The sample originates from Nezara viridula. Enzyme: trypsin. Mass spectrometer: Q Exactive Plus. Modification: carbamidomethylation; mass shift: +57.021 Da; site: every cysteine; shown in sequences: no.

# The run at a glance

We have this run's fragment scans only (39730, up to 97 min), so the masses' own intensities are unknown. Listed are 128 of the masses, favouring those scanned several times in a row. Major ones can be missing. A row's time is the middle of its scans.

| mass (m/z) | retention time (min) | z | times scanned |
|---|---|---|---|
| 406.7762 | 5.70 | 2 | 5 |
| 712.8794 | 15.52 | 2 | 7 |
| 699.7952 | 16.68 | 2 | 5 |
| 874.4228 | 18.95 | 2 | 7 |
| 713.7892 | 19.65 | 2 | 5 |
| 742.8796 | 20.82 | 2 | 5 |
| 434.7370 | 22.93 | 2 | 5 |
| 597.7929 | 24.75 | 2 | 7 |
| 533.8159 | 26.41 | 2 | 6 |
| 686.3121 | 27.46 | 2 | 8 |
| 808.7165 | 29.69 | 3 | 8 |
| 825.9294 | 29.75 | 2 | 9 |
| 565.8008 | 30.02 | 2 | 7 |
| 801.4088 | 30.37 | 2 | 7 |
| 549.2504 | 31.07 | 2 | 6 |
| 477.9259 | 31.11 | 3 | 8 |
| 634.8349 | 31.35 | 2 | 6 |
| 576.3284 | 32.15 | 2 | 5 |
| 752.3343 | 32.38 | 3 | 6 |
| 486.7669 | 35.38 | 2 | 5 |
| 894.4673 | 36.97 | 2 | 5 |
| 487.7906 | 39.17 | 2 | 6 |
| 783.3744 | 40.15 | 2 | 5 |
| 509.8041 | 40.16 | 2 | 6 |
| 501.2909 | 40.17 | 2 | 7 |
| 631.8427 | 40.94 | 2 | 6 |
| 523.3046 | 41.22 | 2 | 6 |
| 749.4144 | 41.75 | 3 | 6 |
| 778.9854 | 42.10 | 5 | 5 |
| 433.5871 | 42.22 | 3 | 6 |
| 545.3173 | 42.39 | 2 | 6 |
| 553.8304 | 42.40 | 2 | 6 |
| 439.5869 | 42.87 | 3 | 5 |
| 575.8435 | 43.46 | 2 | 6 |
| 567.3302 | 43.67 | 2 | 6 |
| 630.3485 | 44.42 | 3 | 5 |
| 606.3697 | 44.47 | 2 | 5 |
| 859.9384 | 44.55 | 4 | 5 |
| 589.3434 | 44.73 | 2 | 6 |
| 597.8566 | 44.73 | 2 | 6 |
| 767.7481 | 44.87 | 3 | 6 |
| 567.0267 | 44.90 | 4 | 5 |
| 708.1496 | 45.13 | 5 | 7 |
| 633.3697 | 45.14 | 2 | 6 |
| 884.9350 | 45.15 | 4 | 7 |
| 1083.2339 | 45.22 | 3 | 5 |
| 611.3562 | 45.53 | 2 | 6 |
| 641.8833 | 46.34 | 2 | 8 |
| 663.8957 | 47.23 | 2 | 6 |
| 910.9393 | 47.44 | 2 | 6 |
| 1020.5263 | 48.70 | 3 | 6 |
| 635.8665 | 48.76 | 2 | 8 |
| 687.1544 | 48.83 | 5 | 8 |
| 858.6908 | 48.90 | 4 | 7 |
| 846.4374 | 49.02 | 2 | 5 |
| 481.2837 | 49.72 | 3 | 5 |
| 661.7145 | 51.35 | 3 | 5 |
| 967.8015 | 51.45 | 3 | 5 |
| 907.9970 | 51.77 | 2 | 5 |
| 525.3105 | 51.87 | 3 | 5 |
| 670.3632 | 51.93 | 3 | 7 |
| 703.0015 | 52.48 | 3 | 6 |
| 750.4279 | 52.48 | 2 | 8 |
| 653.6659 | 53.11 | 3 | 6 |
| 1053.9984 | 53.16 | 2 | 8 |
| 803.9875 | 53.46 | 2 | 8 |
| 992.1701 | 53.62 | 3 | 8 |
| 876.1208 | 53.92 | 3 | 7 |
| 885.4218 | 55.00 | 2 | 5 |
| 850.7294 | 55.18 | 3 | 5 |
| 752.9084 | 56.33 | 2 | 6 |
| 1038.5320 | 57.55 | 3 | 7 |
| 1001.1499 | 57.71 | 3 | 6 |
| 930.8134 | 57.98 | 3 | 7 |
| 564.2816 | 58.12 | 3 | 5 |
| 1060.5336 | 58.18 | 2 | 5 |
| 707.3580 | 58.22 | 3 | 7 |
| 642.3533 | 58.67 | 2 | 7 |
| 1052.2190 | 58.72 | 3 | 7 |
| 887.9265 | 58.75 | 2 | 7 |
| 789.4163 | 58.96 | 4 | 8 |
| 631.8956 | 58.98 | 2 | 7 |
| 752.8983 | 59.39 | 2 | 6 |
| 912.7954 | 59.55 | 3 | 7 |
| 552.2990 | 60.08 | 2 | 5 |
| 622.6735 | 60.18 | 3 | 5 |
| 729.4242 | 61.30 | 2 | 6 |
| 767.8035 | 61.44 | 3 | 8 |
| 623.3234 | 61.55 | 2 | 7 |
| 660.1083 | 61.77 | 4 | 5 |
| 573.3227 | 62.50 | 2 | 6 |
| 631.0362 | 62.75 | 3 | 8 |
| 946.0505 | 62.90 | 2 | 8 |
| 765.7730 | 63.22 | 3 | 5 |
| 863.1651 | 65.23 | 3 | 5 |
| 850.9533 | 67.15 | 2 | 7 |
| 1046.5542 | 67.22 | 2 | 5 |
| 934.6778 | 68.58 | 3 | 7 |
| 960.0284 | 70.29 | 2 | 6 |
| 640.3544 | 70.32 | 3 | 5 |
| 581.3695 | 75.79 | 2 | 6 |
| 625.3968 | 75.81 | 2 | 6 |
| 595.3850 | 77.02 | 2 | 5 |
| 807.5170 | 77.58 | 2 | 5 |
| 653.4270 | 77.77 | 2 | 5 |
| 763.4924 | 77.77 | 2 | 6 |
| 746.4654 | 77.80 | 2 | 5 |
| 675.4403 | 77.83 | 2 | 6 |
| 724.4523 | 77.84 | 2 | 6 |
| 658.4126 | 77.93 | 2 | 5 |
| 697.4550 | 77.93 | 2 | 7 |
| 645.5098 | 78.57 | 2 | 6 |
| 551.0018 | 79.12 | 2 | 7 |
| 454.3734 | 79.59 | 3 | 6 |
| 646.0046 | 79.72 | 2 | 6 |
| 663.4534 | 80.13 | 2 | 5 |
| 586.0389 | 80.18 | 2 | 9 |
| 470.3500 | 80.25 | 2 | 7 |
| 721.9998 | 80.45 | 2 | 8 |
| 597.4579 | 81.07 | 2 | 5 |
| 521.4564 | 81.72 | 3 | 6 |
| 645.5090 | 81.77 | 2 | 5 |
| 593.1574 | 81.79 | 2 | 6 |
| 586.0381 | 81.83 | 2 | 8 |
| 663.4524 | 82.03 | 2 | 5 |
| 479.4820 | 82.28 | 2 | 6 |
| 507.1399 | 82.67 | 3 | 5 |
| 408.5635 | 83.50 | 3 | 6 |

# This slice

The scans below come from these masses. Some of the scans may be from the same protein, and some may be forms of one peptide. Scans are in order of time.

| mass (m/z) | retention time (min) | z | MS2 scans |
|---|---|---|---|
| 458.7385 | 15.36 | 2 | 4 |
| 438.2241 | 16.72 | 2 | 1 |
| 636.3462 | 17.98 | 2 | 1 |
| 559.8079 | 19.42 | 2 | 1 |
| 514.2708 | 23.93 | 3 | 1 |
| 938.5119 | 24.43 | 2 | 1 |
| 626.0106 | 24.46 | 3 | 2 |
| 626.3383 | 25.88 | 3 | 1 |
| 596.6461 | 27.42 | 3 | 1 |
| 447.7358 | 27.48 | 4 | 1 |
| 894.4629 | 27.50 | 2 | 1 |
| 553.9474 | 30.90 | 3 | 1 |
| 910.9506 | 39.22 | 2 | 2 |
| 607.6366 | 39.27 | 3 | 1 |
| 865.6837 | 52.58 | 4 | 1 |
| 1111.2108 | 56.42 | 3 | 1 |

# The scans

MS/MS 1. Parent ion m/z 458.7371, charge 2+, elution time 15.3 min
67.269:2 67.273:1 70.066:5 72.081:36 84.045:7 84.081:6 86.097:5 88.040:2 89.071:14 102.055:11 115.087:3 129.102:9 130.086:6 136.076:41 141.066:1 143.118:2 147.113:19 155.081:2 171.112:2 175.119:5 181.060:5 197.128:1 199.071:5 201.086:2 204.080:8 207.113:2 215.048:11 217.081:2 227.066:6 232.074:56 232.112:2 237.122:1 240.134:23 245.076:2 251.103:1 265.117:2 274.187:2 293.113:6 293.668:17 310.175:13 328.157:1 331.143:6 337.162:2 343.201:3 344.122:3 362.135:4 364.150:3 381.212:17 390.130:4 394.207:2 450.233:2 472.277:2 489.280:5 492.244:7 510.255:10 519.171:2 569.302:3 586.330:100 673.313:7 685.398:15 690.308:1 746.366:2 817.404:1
Candidate: ACVPGASVR
Conf.: 99%
Protein: Peptidase M24 domain-containing protein (NEZAVI_LOCUS12516, A0A9P0HM83)
Fragment matches: immonium P (70.066), immonium V (72.081), int. PG (155.081), y1 (175.119), int. VP (197.128), a2 (204.080), b2 (232.074), y2 (274.187), y6²⁺ (293.668), b3 (331.143), y7²⁺ (343.201), y5 (489.280), y6-NH3 (569.302), y6 (586.330), y7 (685.398)

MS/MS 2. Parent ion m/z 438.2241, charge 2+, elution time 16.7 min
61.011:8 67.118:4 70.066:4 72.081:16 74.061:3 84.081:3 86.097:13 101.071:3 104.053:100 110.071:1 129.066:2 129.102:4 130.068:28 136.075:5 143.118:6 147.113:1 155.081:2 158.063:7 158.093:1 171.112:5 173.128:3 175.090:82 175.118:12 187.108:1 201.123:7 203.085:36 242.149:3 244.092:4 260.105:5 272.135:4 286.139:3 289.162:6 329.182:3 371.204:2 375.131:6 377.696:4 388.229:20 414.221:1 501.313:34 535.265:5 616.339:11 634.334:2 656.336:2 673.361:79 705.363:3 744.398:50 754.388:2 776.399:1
Candidate: MAGDIVNR
Conf.: 99%
Protein: Peptidase M24 domain-containing protein (NEZAVI_LOCUS12516, A0A9P0HM83)
Fragment matches: immonium V (72.081), immonium L/I (86.097), int. AG-CO (101.071), immonium M (104.053), int. AG (129.066), y1-NH3 (158.093), a2 (175.090), y1 (175.118), b2 (203.085), int. AGD (244.092), b3 (260.105), y2-NH3 (272.135), int. GDI (286.139), y2 (289.162), y3-NH3 (371.204), b4 (375.131), y3 (388.229), y4 (501.313), y5 (616.339), y6-NH3 (656.336), y6 (673.361), y7 (744.398)

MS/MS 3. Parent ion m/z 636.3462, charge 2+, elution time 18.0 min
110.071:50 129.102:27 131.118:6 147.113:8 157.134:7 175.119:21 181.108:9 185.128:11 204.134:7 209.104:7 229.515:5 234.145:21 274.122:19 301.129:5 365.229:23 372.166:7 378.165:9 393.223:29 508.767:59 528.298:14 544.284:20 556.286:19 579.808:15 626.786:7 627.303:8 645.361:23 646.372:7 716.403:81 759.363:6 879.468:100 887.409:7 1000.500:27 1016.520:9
Candidate: LAAHYASQAALR
Conf.: 99%
Protein: Peptidase M24 domain-containing protein (NEZAVI_LOCUS12516, A0A9P0HM83)
Fragment matches: immonium H (110.071), a2 (157.134), y1 (175.119), int. AH-CO (181.108), b2 (185.128), int. AH (209.104), int. HY (301.129), a4 (365.229), int. AHY (372.166), b4 (393.223), y9²⁺ (508.767), y10²⁺ (544.284), b5 (556.286), y11²⁺ (579.808), y6 (645.361), y7 (716.403), y8 (879.468), y9 (1016.520)

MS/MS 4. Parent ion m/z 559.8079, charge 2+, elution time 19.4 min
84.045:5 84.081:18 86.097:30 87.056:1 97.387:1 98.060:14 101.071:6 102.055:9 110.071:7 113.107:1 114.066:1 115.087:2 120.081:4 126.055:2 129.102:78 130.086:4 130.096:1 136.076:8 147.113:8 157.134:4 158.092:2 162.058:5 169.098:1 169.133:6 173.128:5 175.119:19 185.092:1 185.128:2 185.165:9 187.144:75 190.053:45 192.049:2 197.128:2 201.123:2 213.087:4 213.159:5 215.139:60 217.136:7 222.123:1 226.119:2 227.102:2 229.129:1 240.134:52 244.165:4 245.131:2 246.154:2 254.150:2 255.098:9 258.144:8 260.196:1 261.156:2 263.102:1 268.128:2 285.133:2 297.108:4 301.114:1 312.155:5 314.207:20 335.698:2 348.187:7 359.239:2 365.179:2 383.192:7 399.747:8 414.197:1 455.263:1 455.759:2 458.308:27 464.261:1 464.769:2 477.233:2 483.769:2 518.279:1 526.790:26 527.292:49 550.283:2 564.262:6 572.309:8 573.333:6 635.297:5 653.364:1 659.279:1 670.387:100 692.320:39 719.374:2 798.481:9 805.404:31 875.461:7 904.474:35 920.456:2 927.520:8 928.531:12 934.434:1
Candidate: TIVLGASESNK
Conf.: 99%
Protein: Peptidase M24 domain-containing protein (NEZAVI_LOCUS12516, A0A9P0HM83)
Fragment matches: immonium E-H2O (84.045), immonium K-NH3 (84.081), immonium L/I (86.097), immonium N (87.056), immonium E (102.055), y1-H2O (129.102), y1-NH3 (130.086), y1 (147.113), a2 (187.144), b2-H2O (197.128), b2 (215.139), y2 (261.156), b3 (314.207), y3 (348.187), y4 (477.233), y5 (564.262), y6 (635.297), y7 (692.320), y8 (805.404), y9 (904.474)

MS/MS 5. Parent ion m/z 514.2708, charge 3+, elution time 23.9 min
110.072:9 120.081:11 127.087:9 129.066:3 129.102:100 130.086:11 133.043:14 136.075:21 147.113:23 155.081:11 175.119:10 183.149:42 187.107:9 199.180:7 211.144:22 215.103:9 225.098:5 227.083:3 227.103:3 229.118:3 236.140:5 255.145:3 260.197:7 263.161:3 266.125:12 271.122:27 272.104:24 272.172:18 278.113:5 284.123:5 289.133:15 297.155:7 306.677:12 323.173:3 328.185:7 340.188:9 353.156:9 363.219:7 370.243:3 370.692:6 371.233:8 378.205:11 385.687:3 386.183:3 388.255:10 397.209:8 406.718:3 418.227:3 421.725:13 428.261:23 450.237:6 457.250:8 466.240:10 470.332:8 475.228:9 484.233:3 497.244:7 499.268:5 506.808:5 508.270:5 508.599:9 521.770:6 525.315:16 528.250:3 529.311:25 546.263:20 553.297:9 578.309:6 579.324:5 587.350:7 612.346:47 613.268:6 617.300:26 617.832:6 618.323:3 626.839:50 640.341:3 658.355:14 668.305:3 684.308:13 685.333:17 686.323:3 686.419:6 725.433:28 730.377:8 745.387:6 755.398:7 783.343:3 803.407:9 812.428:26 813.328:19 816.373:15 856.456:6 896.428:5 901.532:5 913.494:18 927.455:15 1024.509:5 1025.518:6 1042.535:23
Candidate: CKPIEGMLSHQLK
Conf.: 99%
Protein: Peptidase M24 domain-containing protein (NEZAVI_LOCUS12516, A0A9P0HM83)
Fragment matches: immonium H (110.072), y1-H2O (129.102), y1-NH3 (130.086), a1 (133.043), y1 (147.113), y2 (260.197), y4²⁺ (263.161), b2-H2O (271.122), b2-NH3 (272.104), b2 (289.133), y5²⁺ (306.677), int. PIE (340.188), int. SHQ (353.156), y6²⁺ (363.219), y3-H2O (370.243), y3-NH3 (371.233), b3 (386.183), y3 (388.255), int. PIEG (397.209), y11³⁺ (418.227), y8²⁺ (457.250), int. LSHQ (466.240), b4 (499.268), precursor-H2O³⁺ (508.270), precursor-NH3³⁺ (508.599), y9²⁺ (521.770), y4 (525.315), int. PIEGM (528.250), y10²⁺ (578.309), y5 (612.346), y11-H2O²⁺ (617.832), y11-NH3²⁺ (618.323), y11²⁺ (626.839), b6-NH3 (668.305), b6 (685.333), y6 (725.433), b7 (816.373), y8 (913.494), y9 (1042.535)
Looks chimeric with: HQAFEAELAANADR/3 at m/z 514.92, with y1 (175.119), b2 (266.125), y4 (475.228), b4 (484.233), y5 (546.263), b5 (613.268), y6 (617.300), b6 (684.308)

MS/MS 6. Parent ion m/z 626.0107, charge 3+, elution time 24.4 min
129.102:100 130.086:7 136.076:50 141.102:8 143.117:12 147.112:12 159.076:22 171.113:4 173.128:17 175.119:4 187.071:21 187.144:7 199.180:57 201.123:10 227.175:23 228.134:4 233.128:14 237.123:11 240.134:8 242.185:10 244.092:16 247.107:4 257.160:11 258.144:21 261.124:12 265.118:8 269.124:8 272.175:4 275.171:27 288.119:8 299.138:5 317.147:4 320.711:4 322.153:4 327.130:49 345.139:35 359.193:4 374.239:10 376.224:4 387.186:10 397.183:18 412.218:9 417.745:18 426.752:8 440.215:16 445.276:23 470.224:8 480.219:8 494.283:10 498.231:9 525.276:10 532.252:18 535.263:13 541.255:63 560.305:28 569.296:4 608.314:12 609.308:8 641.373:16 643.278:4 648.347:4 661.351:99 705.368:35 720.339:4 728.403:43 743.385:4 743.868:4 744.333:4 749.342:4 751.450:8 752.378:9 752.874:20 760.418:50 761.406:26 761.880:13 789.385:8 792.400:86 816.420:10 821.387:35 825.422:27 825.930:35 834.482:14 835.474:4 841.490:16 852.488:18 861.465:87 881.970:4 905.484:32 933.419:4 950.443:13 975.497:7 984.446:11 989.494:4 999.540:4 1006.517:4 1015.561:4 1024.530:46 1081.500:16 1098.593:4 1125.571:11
Candidate: LLKPGNQTYTVTDAVQK
Conf.: 99%
Protein: Peptidase M24 domain-containing protein (NEZAVI_LOCUS12516, A0A9P0HM83)
Fragment matches: y1-H2O (129.102), y1-NH3 (130.086), immonium Y (136.076), y1 (147.112), a2 (199.180), b2 (227.175), y2-H2O (257.160), y2-NH3 (258.144), int. PGN (269.124), y2 (275.171), int. TDA (288.119), y3 (374.239), b7²⁺ (376.224), int. VTDA (387.186), int. PGNQ (397.183), b8-H2O²⁺ (417.745), b8²⁺ (426.752), y4 (445.276), int. PGNQT (498.231), y5 (560.305), y6 (661.351), y7-NH3 (743.385), b7 (751.450), y14-H2O²⁺ (752.378), y14-NH3²⁺ (752.874), y7 (760.418), y15-H2O²⁺ (816.420), y15²⁺ (825.422), y15²⁺ M+1 (825.930), b8-H2O (834.482), b8-NH3 (835.474), b8 (852.488), y8 (861.465), y16²⁺ (881.970), y9-H2O (1006.517), b9 (1015.561), y9 (1024.530), b10-H2O (1098.593), y10 (1125.571)
Looks chimeric with: DAGTISGLNVM(+15.99)R/2 at m/z 625.31, with y1 (175.119), b2 (187.071), b3 (244.092), y2 (322.153), b4 (345.139), y4 (535.263), y5 (648.347), y6 (705.368), y7 (792.400), y8 (905.484)

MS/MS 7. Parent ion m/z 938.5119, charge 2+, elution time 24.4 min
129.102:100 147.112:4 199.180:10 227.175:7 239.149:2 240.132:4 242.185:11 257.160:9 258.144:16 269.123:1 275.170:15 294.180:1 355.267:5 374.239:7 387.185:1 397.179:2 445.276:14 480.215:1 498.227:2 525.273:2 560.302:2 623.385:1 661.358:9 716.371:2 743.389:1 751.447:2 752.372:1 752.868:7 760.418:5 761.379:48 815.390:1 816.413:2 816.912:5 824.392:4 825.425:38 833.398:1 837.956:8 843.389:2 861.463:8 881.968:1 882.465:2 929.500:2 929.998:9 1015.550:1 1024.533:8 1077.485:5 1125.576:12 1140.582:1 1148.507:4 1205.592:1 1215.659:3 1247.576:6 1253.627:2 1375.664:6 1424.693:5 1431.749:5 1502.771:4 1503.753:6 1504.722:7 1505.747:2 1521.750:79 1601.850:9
Same neutral mass as scan 6, at another charge and at about the same time. Shared peaks include scan 6's y5, y6, y7, y8, y9, y10, y15²⁺ and y16²⁺.
Candidate: LLKPGNQTYTVTDAVQK
Conf.: 99%
Protein: Peptidase M24 domain-containing protein (NEZAVI_LOCUS12516, A0A9P0HM83)
Fragment matches: y1-H2O (129.102), y1 (147.112), a2 (199.180), b2 (227.175), int. LK (242.185), y2-H2O (257.160), y2-NH3 (258.144), int. PGN (269.123), y2 (275.170), b3 (355.267), y3 (374.239), int. VTDA (387.185), int. PGNQ (397.179), y4 (445.276), int. PGNQT (498.227), y5 (560.302), b6 (623.385), y6 (661.358), b13²⁺ (716.371), y7-NH3 (743.389), b7 (751.447), y14-H2O²⁺ (752.372), y14-NH3²⁺ (752.868), y7 (760.418), y14²⁺ (761.379), y15-H2O²⁺ (816.413), y15-NH3²⁺ (816.912), y15²⁺ (825.425), y8 (861.463), y16²⁺ (881.968), y16²⁺ M+1 (882.465), precursor-H2O²⁺ (929.500), precursor-NH3²⁺ (929.998), b9 (1015.550), y9 (1024.533), y10 (1125.576), b11 (1215.659), y11 (1253.627), y13 (1424.693), b13 (1431.749), b14 (1502.771), y14-H2O (1503.753), y14-NH3 (1504.722), y14 (1521.750), b15 (1601.850)

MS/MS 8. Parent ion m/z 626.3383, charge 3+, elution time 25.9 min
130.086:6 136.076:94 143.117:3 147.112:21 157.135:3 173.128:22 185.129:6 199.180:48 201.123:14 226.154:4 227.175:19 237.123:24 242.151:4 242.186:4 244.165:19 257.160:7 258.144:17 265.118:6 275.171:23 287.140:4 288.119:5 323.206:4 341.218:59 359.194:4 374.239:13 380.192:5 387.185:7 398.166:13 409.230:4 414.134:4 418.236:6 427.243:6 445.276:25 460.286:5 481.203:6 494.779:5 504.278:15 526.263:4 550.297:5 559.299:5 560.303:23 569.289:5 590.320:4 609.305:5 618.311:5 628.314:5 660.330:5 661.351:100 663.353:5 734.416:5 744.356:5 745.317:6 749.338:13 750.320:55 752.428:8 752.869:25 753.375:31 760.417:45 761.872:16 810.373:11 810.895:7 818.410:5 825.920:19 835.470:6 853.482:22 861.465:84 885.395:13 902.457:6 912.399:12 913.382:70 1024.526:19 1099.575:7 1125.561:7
Relative to scan 6, this peptide measures about 0.98 Da heavier. Shared peaks include that scan's y2, y3, y4, y5, y6, y7, y8 and y9. Moved by the same mass, divided by the ion's charge: that scan's b7 to 752.428, b8 to 853.482, b8²⁺ to 427.243, y15²⁺ to 825.920.
Candidate: LLKPGN(+0.98)QTYTVTDAVQK
Conf.: 95%
Protein: Peptidase M24 domain-containing protein (NEZAVI_LOCUS12516, A0A9P0HM83)
Fragment matches: y1-NH3 (130.086), immonium Y (136.076), y1 (147.112), int. TV-CO (173.128), a2 (199.180), int. TV (201.123), int. KP (226.154), b2 (227.175), int. TY-CO (237.123), int. LK (242.186), y2-H2O (257.160), y2-NH3 (258.144), int. TY (265.118), y2 (275.171), int. TDA (288.119), y3 (374.239), int. VTDA (387.185), int. PGN(+0.98)Q (398.166), b8-H2O²⁺ (418.236), b8²⁺ (427.243), y4 (445.276), b10-H2O²⁺ (550.297), b10²⁺ (559.299), y5 (560.303), y11-H2O²⁺ (618.311), y6 (661.351), b7-H2O (734.416), b7 (752.428), y14-H2O²⁺ (752.869), y14-H2O²⁺ M+1 (753.375), y7 (760.417), y14²⁺ (761.872), y15²⁺ (825.920), b8-H2O (835.470), b8 (853.482), y8 (861.465), y9 (1024.526), b10-H2O (1099.575)

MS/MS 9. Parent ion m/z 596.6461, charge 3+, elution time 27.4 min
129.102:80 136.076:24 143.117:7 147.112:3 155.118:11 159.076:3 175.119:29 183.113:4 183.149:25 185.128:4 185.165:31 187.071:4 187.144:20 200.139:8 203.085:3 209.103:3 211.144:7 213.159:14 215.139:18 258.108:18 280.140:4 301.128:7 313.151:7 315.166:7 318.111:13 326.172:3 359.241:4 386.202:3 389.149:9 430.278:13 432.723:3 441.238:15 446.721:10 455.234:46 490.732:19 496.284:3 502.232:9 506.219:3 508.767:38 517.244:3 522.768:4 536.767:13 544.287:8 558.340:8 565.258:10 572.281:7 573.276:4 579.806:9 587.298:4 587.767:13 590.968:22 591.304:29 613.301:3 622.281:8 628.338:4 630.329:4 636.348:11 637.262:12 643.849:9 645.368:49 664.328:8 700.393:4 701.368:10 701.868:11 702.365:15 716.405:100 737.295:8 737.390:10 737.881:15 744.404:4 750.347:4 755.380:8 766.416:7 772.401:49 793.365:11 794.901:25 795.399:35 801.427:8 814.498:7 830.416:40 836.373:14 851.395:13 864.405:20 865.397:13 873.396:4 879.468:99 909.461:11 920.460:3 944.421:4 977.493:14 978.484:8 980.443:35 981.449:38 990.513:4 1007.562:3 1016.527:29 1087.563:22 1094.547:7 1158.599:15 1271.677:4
Compared with scan 3, the neutral mass is about 516.24 Da heavier. Shared peaks include scan 3's y1, y6, y7, y8, y9, y9²⁺, y10²⁺ and y11²⁺. Moved by the same mass: that scan's b2 to 701.368 (b7 here), b4 to 909.461 (b9 here).
Candidate: KADAMLAAHYASQAALR
Conf.: 99%
Protein: Peptidase M24 domain-containing protein (NEZAVI_LOCUS12516, A0A9P0HM83)
Fragment matches: immonium Y (136.076), int. AS (159.076), y1 (175.119), b2-NH3 (183.113), int. LA (185.128), int. AD (187.071), b2 (200.139), int. AM (203.085), int. AH (209.103), int. ADA (258.108), int. AAH (280.140), int. HY (301.128), b3 (315.166), int. DAM (318.111), y3 (359.241), b4 (386.202), int. ADAM (389.149), y4 (430.278), b9-NH3²⁺ (446.721), b9²⁺ (455.234), y9²⁺ (508.767), b5 (517.244), b10²⁺ (536.767), y10²⁺ (544.287), y5 (558.340), b11²⁺ (572.281), y11²⁺ (579.806), precursor-NH3³⁺ (590.968), precursor-NH3³⁺ M+1 (591.304), b6-NH3 (613.301), y6-NH3 (628.338), b6 (630.329), y12²⁺ (636.348), y6 (645.368), b7 (701.368), y13²⁺ (701.868), y13²⁺ M+1 (702.365), y7 (716.405), y14²⁺ (737.390), a8 (744.404), b8-NH3 (755.380), b8 (772.401), y15²⁺ (794.901), y15²⁺ M+1 (795.399), y16²⁺ (830.416), y8 (879.468), b9 (909.461), y9 (1016.527), y10 (1087.563), y11 (1158.599), y12 (1271.677)

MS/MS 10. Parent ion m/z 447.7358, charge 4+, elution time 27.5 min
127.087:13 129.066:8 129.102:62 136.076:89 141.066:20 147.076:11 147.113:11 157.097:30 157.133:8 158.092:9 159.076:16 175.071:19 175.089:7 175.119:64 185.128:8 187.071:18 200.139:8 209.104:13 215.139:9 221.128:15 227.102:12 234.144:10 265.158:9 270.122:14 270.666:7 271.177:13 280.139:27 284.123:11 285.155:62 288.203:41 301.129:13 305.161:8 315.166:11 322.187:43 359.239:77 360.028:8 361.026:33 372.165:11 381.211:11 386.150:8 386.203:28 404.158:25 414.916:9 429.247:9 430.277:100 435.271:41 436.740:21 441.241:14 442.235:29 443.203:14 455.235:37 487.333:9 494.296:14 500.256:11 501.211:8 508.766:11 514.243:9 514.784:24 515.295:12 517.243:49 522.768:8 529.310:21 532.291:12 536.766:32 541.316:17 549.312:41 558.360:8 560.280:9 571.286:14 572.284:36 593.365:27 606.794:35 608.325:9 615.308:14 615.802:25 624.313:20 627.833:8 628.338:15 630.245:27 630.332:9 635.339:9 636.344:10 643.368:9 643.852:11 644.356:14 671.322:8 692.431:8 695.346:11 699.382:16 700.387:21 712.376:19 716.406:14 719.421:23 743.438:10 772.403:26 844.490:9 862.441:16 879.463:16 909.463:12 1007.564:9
The same neutral mass as scan 9, at another charge and at about the same time. Shared peaks include scan 9's b11²⁺, y1, y3, y4, y7, y8, y9²⁺ and y12²⁺.
Candidate: KADAMLAAHYASQAALR
Conf.: 99%
Protein: Peptidase M24 domain-containing protein (NEZAVI_LOCUS12516, A0A9P0HM83)
Fragment matches: immonium Y (136.076), int. AS-H2O (141.066), int. LA-CO (157.133), y1-NH3 (158.092), int. AS (159.076), y1 (175.119), int. LA (185.128), int. AD (187.071), b2 (200.139), int. AH (209.104), y2-NH3 (271.177), int. AAH (280.139), y2 (288.203), int. HY (301.129), b3 (315.166), y3 (359.239), int. AHY (372.165), b4 (386.203), y4 (430.277), int. AAHY (443.203), b9²⁺ (455.235), y9-NH3²⁺ (500.256), y9²⁺ (508.766), b5 (517.243), b10²⁺ (536.766), y11-NH3²⁺ (571.286), b11²⁺ (572.284), b12-H2O²⁺ (606.794), b12²⁺ (615.802), y12-NH3²⁺ (627.833), y6-NH3 (628.338), b6 (630.332), y12²⁺ (636.344), b13-NH3²⁺ (671.322), y7-NH3 (699.382), y7 (716.406), b8 (772.403), y8-NH3 (862.441), y8 (879.463), b9 (909.463)
Looks chimeric with: DSVVIFSK/2 at m/z 447.75, with y1 (147.113), y2 (234.144), y3 (381.211), y4 (494.296), y5 (593.365), y6 (692.431)

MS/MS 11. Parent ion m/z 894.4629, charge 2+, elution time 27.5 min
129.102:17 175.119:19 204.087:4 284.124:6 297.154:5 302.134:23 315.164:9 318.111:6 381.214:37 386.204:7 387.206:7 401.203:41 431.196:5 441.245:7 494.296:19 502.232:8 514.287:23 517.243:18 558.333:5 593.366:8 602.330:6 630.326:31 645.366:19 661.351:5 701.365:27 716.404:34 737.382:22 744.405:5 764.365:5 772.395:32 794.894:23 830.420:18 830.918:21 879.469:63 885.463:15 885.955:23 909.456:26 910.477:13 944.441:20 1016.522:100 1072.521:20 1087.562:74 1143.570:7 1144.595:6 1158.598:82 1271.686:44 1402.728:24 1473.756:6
The same neutral mass as scan 10, at another charge and at about the same time. The peaks in common include scan 10's b4, b5, b6, b8, b9, y1, y7 and y8.
Candidate: KADAMLAAHYASQAALR
Conf.: 99%
Protein: Peptidase M24 domain-containing protein (NEZAVI_LOCUS12516, A0A9P0HM83)
Fragment matches: y1 (175.119), b3-H2O (297.154), b3 (315.164), int. DAM (318.111), b4 (386.204), int. AMLA (387.206), int. DAML (431.196), b5 (517.243), y5 (558.333), a6 (602.330), b6 (630.326), y6 (645.366), b7 (701.365), y7 (716.404), y14²⁺ (737.382), a8 (744.405), b8 (772.395), y15²⁺ (794.894), y16²⁺ (830.420), y16²⁺ M+1 (830.918), y8 (879.469), precursor-H2O²⁺ (885.463), precursor-NH3²⁺ (885.955), b9 (909.456), y9 (1016.522), b10 (1072.521), y10 (1087.562), b11 (1143.570), y11 (1158.598), y12 (1271.686), y13 (1402.728), y14 (1473.756)

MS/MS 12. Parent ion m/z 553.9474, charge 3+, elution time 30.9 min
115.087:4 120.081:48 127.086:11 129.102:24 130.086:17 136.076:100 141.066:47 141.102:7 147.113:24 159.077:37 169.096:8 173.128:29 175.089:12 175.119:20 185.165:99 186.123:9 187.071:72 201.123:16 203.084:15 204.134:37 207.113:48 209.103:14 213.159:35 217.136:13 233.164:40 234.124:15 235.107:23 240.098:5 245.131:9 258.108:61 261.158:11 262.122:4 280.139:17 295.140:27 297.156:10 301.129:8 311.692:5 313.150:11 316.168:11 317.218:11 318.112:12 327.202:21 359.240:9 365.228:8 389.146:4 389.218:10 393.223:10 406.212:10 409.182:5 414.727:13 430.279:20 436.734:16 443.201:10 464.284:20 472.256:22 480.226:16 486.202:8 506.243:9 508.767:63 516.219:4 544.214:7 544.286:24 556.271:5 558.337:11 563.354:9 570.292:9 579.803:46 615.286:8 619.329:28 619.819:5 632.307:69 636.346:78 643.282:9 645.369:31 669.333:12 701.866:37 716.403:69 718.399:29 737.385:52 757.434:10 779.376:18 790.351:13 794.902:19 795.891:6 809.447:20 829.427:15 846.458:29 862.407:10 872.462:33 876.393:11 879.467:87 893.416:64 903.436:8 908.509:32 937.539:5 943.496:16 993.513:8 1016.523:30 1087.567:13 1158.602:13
Against scan 11, the neutral mass is about 128.09 Da lighter. Recurring here: that scan's y6, y7, y8, y9, y10, y11, y14²⁺ and y15²⁺. Moved by the same mass: that scan's b3 to 187.071 (b2 here), b4 to 258.108 (b3 here), b5 to 389.146 (b4 here).
Candidate: ADAMLAAHYASQAALR
Conf.: 99%
Protein: Peptidase M24 domain-containing protein (NEZAVI_LOCUS12516, A0A9P0HM83)
Fragment matches: immonium Y (136.076), a2 (159.077), y1 (175.119), b2 (187.071), b3-H2O (240.098), b3 (258.108), int. AAH (280.139), int. AML (316.168), int. DAM (318.112), y3 (359.240), b4 (389.146), int. LAAH (393.223), y4 (430.279), int. AAHY (443.201), y9²⁺ (508.767), y10²⁺ (544.286), y5 (558.337), y11²⁺ (579.803), y12²⁺ (636.346), y6 (645.369), y13²⁺ (701.866), y7 (716.403), y14²⁺ (737.385), y15²⁺ (794.902), y8 (879.467), y9 (1016.523), y10 (1087.567), y11 (1158.602)

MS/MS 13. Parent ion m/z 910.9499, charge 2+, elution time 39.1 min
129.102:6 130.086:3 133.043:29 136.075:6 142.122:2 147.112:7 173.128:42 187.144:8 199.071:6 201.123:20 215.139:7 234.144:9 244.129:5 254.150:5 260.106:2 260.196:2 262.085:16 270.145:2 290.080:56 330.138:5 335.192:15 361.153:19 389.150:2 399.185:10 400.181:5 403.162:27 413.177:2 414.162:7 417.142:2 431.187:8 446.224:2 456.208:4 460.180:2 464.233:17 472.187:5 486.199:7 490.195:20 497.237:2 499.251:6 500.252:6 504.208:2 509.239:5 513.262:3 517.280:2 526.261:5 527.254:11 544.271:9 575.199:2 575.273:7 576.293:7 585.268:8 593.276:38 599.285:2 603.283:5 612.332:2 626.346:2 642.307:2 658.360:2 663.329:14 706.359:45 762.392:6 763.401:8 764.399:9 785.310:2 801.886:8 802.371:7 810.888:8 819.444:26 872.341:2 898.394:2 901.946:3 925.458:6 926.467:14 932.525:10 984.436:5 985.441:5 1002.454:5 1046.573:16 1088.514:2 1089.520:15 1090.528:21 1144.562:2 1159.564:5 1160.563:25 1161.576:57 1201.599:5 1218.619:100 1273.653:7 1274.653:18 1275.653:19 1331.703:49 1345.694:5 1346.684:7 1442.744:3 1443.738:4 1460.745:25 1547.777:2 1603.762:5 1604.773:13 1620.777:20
Candidate: TVCELGDNLIIEETSK
Conf.: 99%
Protein: Peptidase M24 domain-containing protein (NEZAVI_LOCUS12516, A0A9P0HM83)
Fragment matches: y1-H2O (129.102), y1-NH3 (130.086), immonium C(cam) (133.043), y1 (147.112), a2 (173.128), b2 (201.123), y2 (234.144), int. VC (260.106), int. CE-CO (262.085), int. CE (290.080), y3 (335.192), b3 (361.153), int. VCE (389.150), int. LGDN (400.181), int. CEL (403.162), y4-H2O (446.224), y4 (464.233), b4-H2O (472.187), b4 (490.195), b5-H2O (585.268), y5 (593.276), b5 (603.283), y6 (706.359), y14-H2O²⁺ (801.886), y14-NH3²⁺ (802.371), y14²⁺ (810.888), y7 (819.444), b8-NH3 (872.341), precursor-H2O²⁺ (901.946), y8 (932.525), b9-H2O (984.436), b9-H2O M+1 (985.441), b9 (1002.454), y9 (1046.573), y10-NH3 (1144.562), y11-NH3 (1201.599), y11 (1218.619), y12 (1331.703), y13-H2O (1442.744), y13-H2O M+1 (1443.738), y13 (1460.745), y14 (1620.777)

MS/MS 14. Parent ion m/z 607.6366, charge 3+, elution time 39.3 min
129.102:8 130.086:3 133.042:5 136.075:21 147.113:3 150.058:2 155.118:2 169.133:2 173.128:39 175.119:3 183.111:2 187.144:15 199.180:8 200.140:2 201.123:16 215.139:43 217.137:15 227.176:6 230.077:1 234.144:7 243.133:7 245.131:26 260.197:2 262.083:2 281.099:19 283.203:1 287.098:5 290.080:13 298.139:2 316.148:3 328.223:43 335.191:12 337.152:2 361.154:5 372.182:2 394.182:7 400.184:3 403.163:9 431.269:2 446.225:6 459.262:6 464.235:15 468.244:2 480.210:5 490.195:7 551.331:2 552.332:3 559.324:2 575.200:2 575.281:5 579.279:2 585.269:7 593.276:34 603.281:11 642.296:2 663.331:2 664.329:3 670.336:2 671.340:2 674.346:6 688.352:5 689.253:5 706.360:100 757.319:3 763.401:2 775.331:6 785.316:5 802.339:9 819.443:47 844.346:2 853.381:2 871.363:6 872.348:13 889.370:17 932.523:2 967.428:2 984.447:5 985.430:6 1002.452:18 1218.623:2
Same neutral mass as scan 13, at another charge and at about the same time. Shared peaks include that scan's y2, y3, y4, y5, y6, y7, y8 and y11.
Candidate: TVCELGDNLIIEETSK
Conf.: 99%
Protein: Peptidase M24 domain-containing protein (NEZAVI_LOCUS12516, A0A9P0HM83)
Fragment matches: y1-H2O (129.102), y1-NH3 (130.086), immonium C(cam) (133.042), y1 (147.113), a2 (173.128), b2-H2O (183.111), int. LI-CO (199.180), b2 (201.123), int. EL-CO (215.139), int. LI (227.176), int. DN (230.077), y2 (234.144), int. EL (243.133), int. CE-CO (262.083), int. GDN (287.098), int. CE (290.080), y3 (335.191), b3 (361.154), int. LGDN (400.184), int. CEL (403.163), y4-H2O (446.225), y4 (464.235), b4 (490.195), a5 (575.281), b5-H2O (585.269), y5 (593.276), b5 (603.281), b6-H2O (642.296), y6-H2O (688.352), y6 (706.360), b7-H2O (757.319), b7 (775.331), y7 (819.443), b8-H2O (871.363), b8-NH3 (872.348), b8 (889.370), y8 (932.523), b9-H2O (984.447), b9-NH3 (985.430), b9 (1002.452), y11 (1218.623)

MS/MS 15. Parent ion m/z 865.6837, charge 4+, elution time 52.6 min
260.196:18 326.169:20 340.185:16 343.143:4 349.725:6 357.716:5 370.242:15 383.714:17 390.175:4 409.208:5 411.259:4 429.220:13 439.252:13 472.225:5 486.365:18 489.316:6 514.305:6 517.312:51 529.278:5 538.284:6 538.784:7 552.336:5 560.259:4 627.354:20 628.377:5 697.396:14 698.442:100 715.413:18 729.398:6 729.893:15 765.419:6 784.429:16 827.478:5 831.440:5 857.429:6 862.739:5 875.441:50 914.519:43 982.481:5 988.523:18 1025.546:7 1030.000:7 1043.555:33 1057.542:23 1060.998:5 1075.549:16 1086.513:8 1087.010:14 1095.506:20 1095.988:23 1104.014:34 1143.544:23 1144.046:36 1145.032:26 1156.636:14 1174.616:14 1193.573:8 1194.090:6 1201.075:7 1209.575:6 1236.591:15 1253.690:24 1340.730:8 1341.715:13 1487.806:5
Candidate: KGIAFPTCISVNNCICHFSPLESEPDLILK
Conf.: 99%
Protein: Peptidase M24 domain-containing protein (NEZAVI_LOCUS12516, A0A9P0HM83)
Fragment matches: y2 (260.196), int. PDL (326.169), int. PLE (340.185), y6²⁺ (349.725), b4 (370.242), b8-H2O²⁺ (429.220), int. PDLI (439.252), y4 (486.365), a5 (489.316), b5 (517.312), b10-H2O²⁺ (529.278), b10²⁺ (538.284), b10²⁺ M+1 (538.784), int. PDLIL (552.336), y11²⁺ (627.354), b7-H2O (697.396), y6 (698.442), b7 (715.413), y7 (827.478), b8-H2O (857.429), b8 (875.441), y8 (914.519), b9 (988.523), y9-H2O (1025.546), y9 (1043.555), b10-H2O (1057.542), b10 (1075.549), y18²⁺ (1086.513), y18²⁺ M+1 (1087.010), b19-NH3²⁺ (1095.506), b19²⁺ (1104.014), y19²⁺ (1143.544), y19²⁺ M+1 (1144.046), y10 (1156.636), b11 (1174.616), y21²⁺ (1236.591), y11 (1253.690), y12 (1340.730), y13 (1487.806)

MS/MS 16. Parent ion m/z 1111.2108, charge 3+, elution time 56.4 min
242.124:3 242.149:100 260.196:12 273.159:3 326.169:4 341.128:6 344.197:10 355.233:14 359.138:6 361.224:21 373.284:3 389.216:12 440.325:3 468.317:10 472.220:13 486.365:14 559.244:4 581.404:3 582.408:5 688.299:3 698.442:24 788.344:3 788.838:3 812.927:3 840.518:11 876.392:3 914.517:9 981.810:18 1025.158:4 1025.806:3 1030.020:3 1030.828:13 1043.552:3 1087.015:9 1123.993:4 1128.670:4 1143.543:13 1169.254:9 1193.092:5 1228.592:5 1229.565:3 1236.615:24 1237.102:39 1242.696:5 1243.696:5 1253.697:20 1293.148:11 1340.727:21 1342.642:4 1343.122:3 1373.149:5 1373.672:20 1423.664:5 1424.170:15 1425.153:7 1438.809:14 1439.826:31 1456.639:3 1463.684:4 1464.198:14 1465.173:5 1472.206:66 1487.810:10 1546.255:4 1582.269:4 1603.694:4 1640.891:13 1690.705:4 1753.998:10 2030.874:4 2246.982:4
Relative to scan 15, this peptide measures about 128.10 Da lighter. Shared peaks include that scan's y6, y8, y9, y11, y12, y13, y19²⁺ and y21²⁺. Moved by the same mass: scan 15's b4 to 242.149 (b3 here), b5 to 389.216 (b4 here).
Candidate: GIAFPTCISVNNCICHFSPLESEPDLILK
Conf.: 99%
Protein: Peptidase M24 domain-containing protein (NEZAVI_LOCUS12516, A0A9P0HM83)
Fragment matches: b3 (242.149), y2 (260.196), int. PDL (326.169), int. PTC-H2O (341.128), int. PTC (359.138), a4 (361.224), y3 (373.284), b4 (389.216), int. PTCI (472.220), y4 (486.365), y6 (698.442), y14²⁺ (812.927), y8 (914.517), y26³⁺ (1030.828), y9 (1043.552), y19²⁺ (1143.543), y20²⁺ (1193.092), y21²⁺ (1236.615), y11 (1253.697), y22²⁺ (1293.148), y12 (1340.727), y23²⁺ (1373.149), y24²⁺ (1423.664), y24²⁺ M+1 (1424.170), y25-NH3²⁺ (1463.684), y25²⁺ (1472.206), y13 (1487.810), b15-NH3 (1690.705)

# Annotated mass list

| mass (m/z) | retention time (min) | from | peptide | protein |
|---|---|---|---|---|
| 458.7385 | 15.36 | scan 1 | ACVPGASVR | Peptidase M24 domain-containing protein (A0A9P0HM83) |
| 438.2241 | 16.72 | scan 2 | MAGDIVNR | Peptidase M24 domain-containing protein (A0A9P0HM83) |
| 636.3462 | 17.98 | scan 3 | LAAHYASQAALR | Peptidase M24 domain-containing protein (A0A9P0HM83) |
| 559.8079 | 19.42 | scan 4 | TIVLGASESNK | Peptidase M24 domain-containing protein (A0A9P0HM83) |
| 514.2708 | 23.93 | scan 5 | CKPIEGMLSHQLK | Peptidase M24 domain-containing protein (A0A9P0HM83) |
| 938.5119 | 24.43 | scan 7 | LLKPGNQTYTVTDAVQK | Peptidase M24 domain-containing protein (A0A9P0HM83) |
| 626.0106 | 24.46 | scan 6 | LLKPGNQTYTVTDAVQK | Peptidase M24 domain-containing protein (A0A9P0HM83) |
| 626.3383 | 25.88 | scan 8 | LLKPGN(+0.98)QTYTVTDAVQK | Peptidase M24 domain-containing protein (A0A9P0HM83) |
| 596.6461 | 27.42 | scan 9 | KADAMLAAHYASQAALR | Peptidase M24 domain-containing protein (A0A9P0HM83) |
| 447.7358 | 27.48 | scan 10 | KADAMLAAHYASQAALR | Peptidase M24 domain-containing protein (A0A9P0HM83) |
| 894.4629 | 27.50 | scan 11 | KADAMLAAHYASQAALR | Peptidase M24 domain-containing protein (A0A9P0HM83) |
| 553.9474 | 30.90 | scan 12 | ADAMLAAHYASQAALR | Peptidase M24 domain-containing protein (A0A9P0HM83) |
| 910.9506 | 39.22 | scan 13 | TVCELGDNLIIEETSK | Peptidase M24 domain-containing protein (A0A9P0HM83) |
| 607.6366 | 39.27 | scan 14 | TVCELGDNLIIEETSK | Peptidase M24 domain-containing protein (A0A9P0HM83) |
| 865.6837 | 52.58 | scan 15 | KGIAFPTCISVNNCICHFSPLESEPDLILK | Peptidase M24 domain-containing protein (A0A9P0HM83) |
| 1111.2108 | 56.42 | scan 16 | GIAFPTCISVNNCICHFSPLESEPDLILK | Peptidase M24 domain-containing protein (A0A9P0HM83) |

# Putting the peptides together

- Scans 1, 2, 3, 4, 5, 6, 7, 8, 9, 10, 11, 12, 13, 14, 15 and 16: 11 peptides of Peptidase M24 domain-containing protein (NEZAVI_LOCUS12516, A0A9P0HM83). These scans cover residues 22-29, 37-61, 71-100, 123-133, 138-171 and 178-190 of its 386 residues.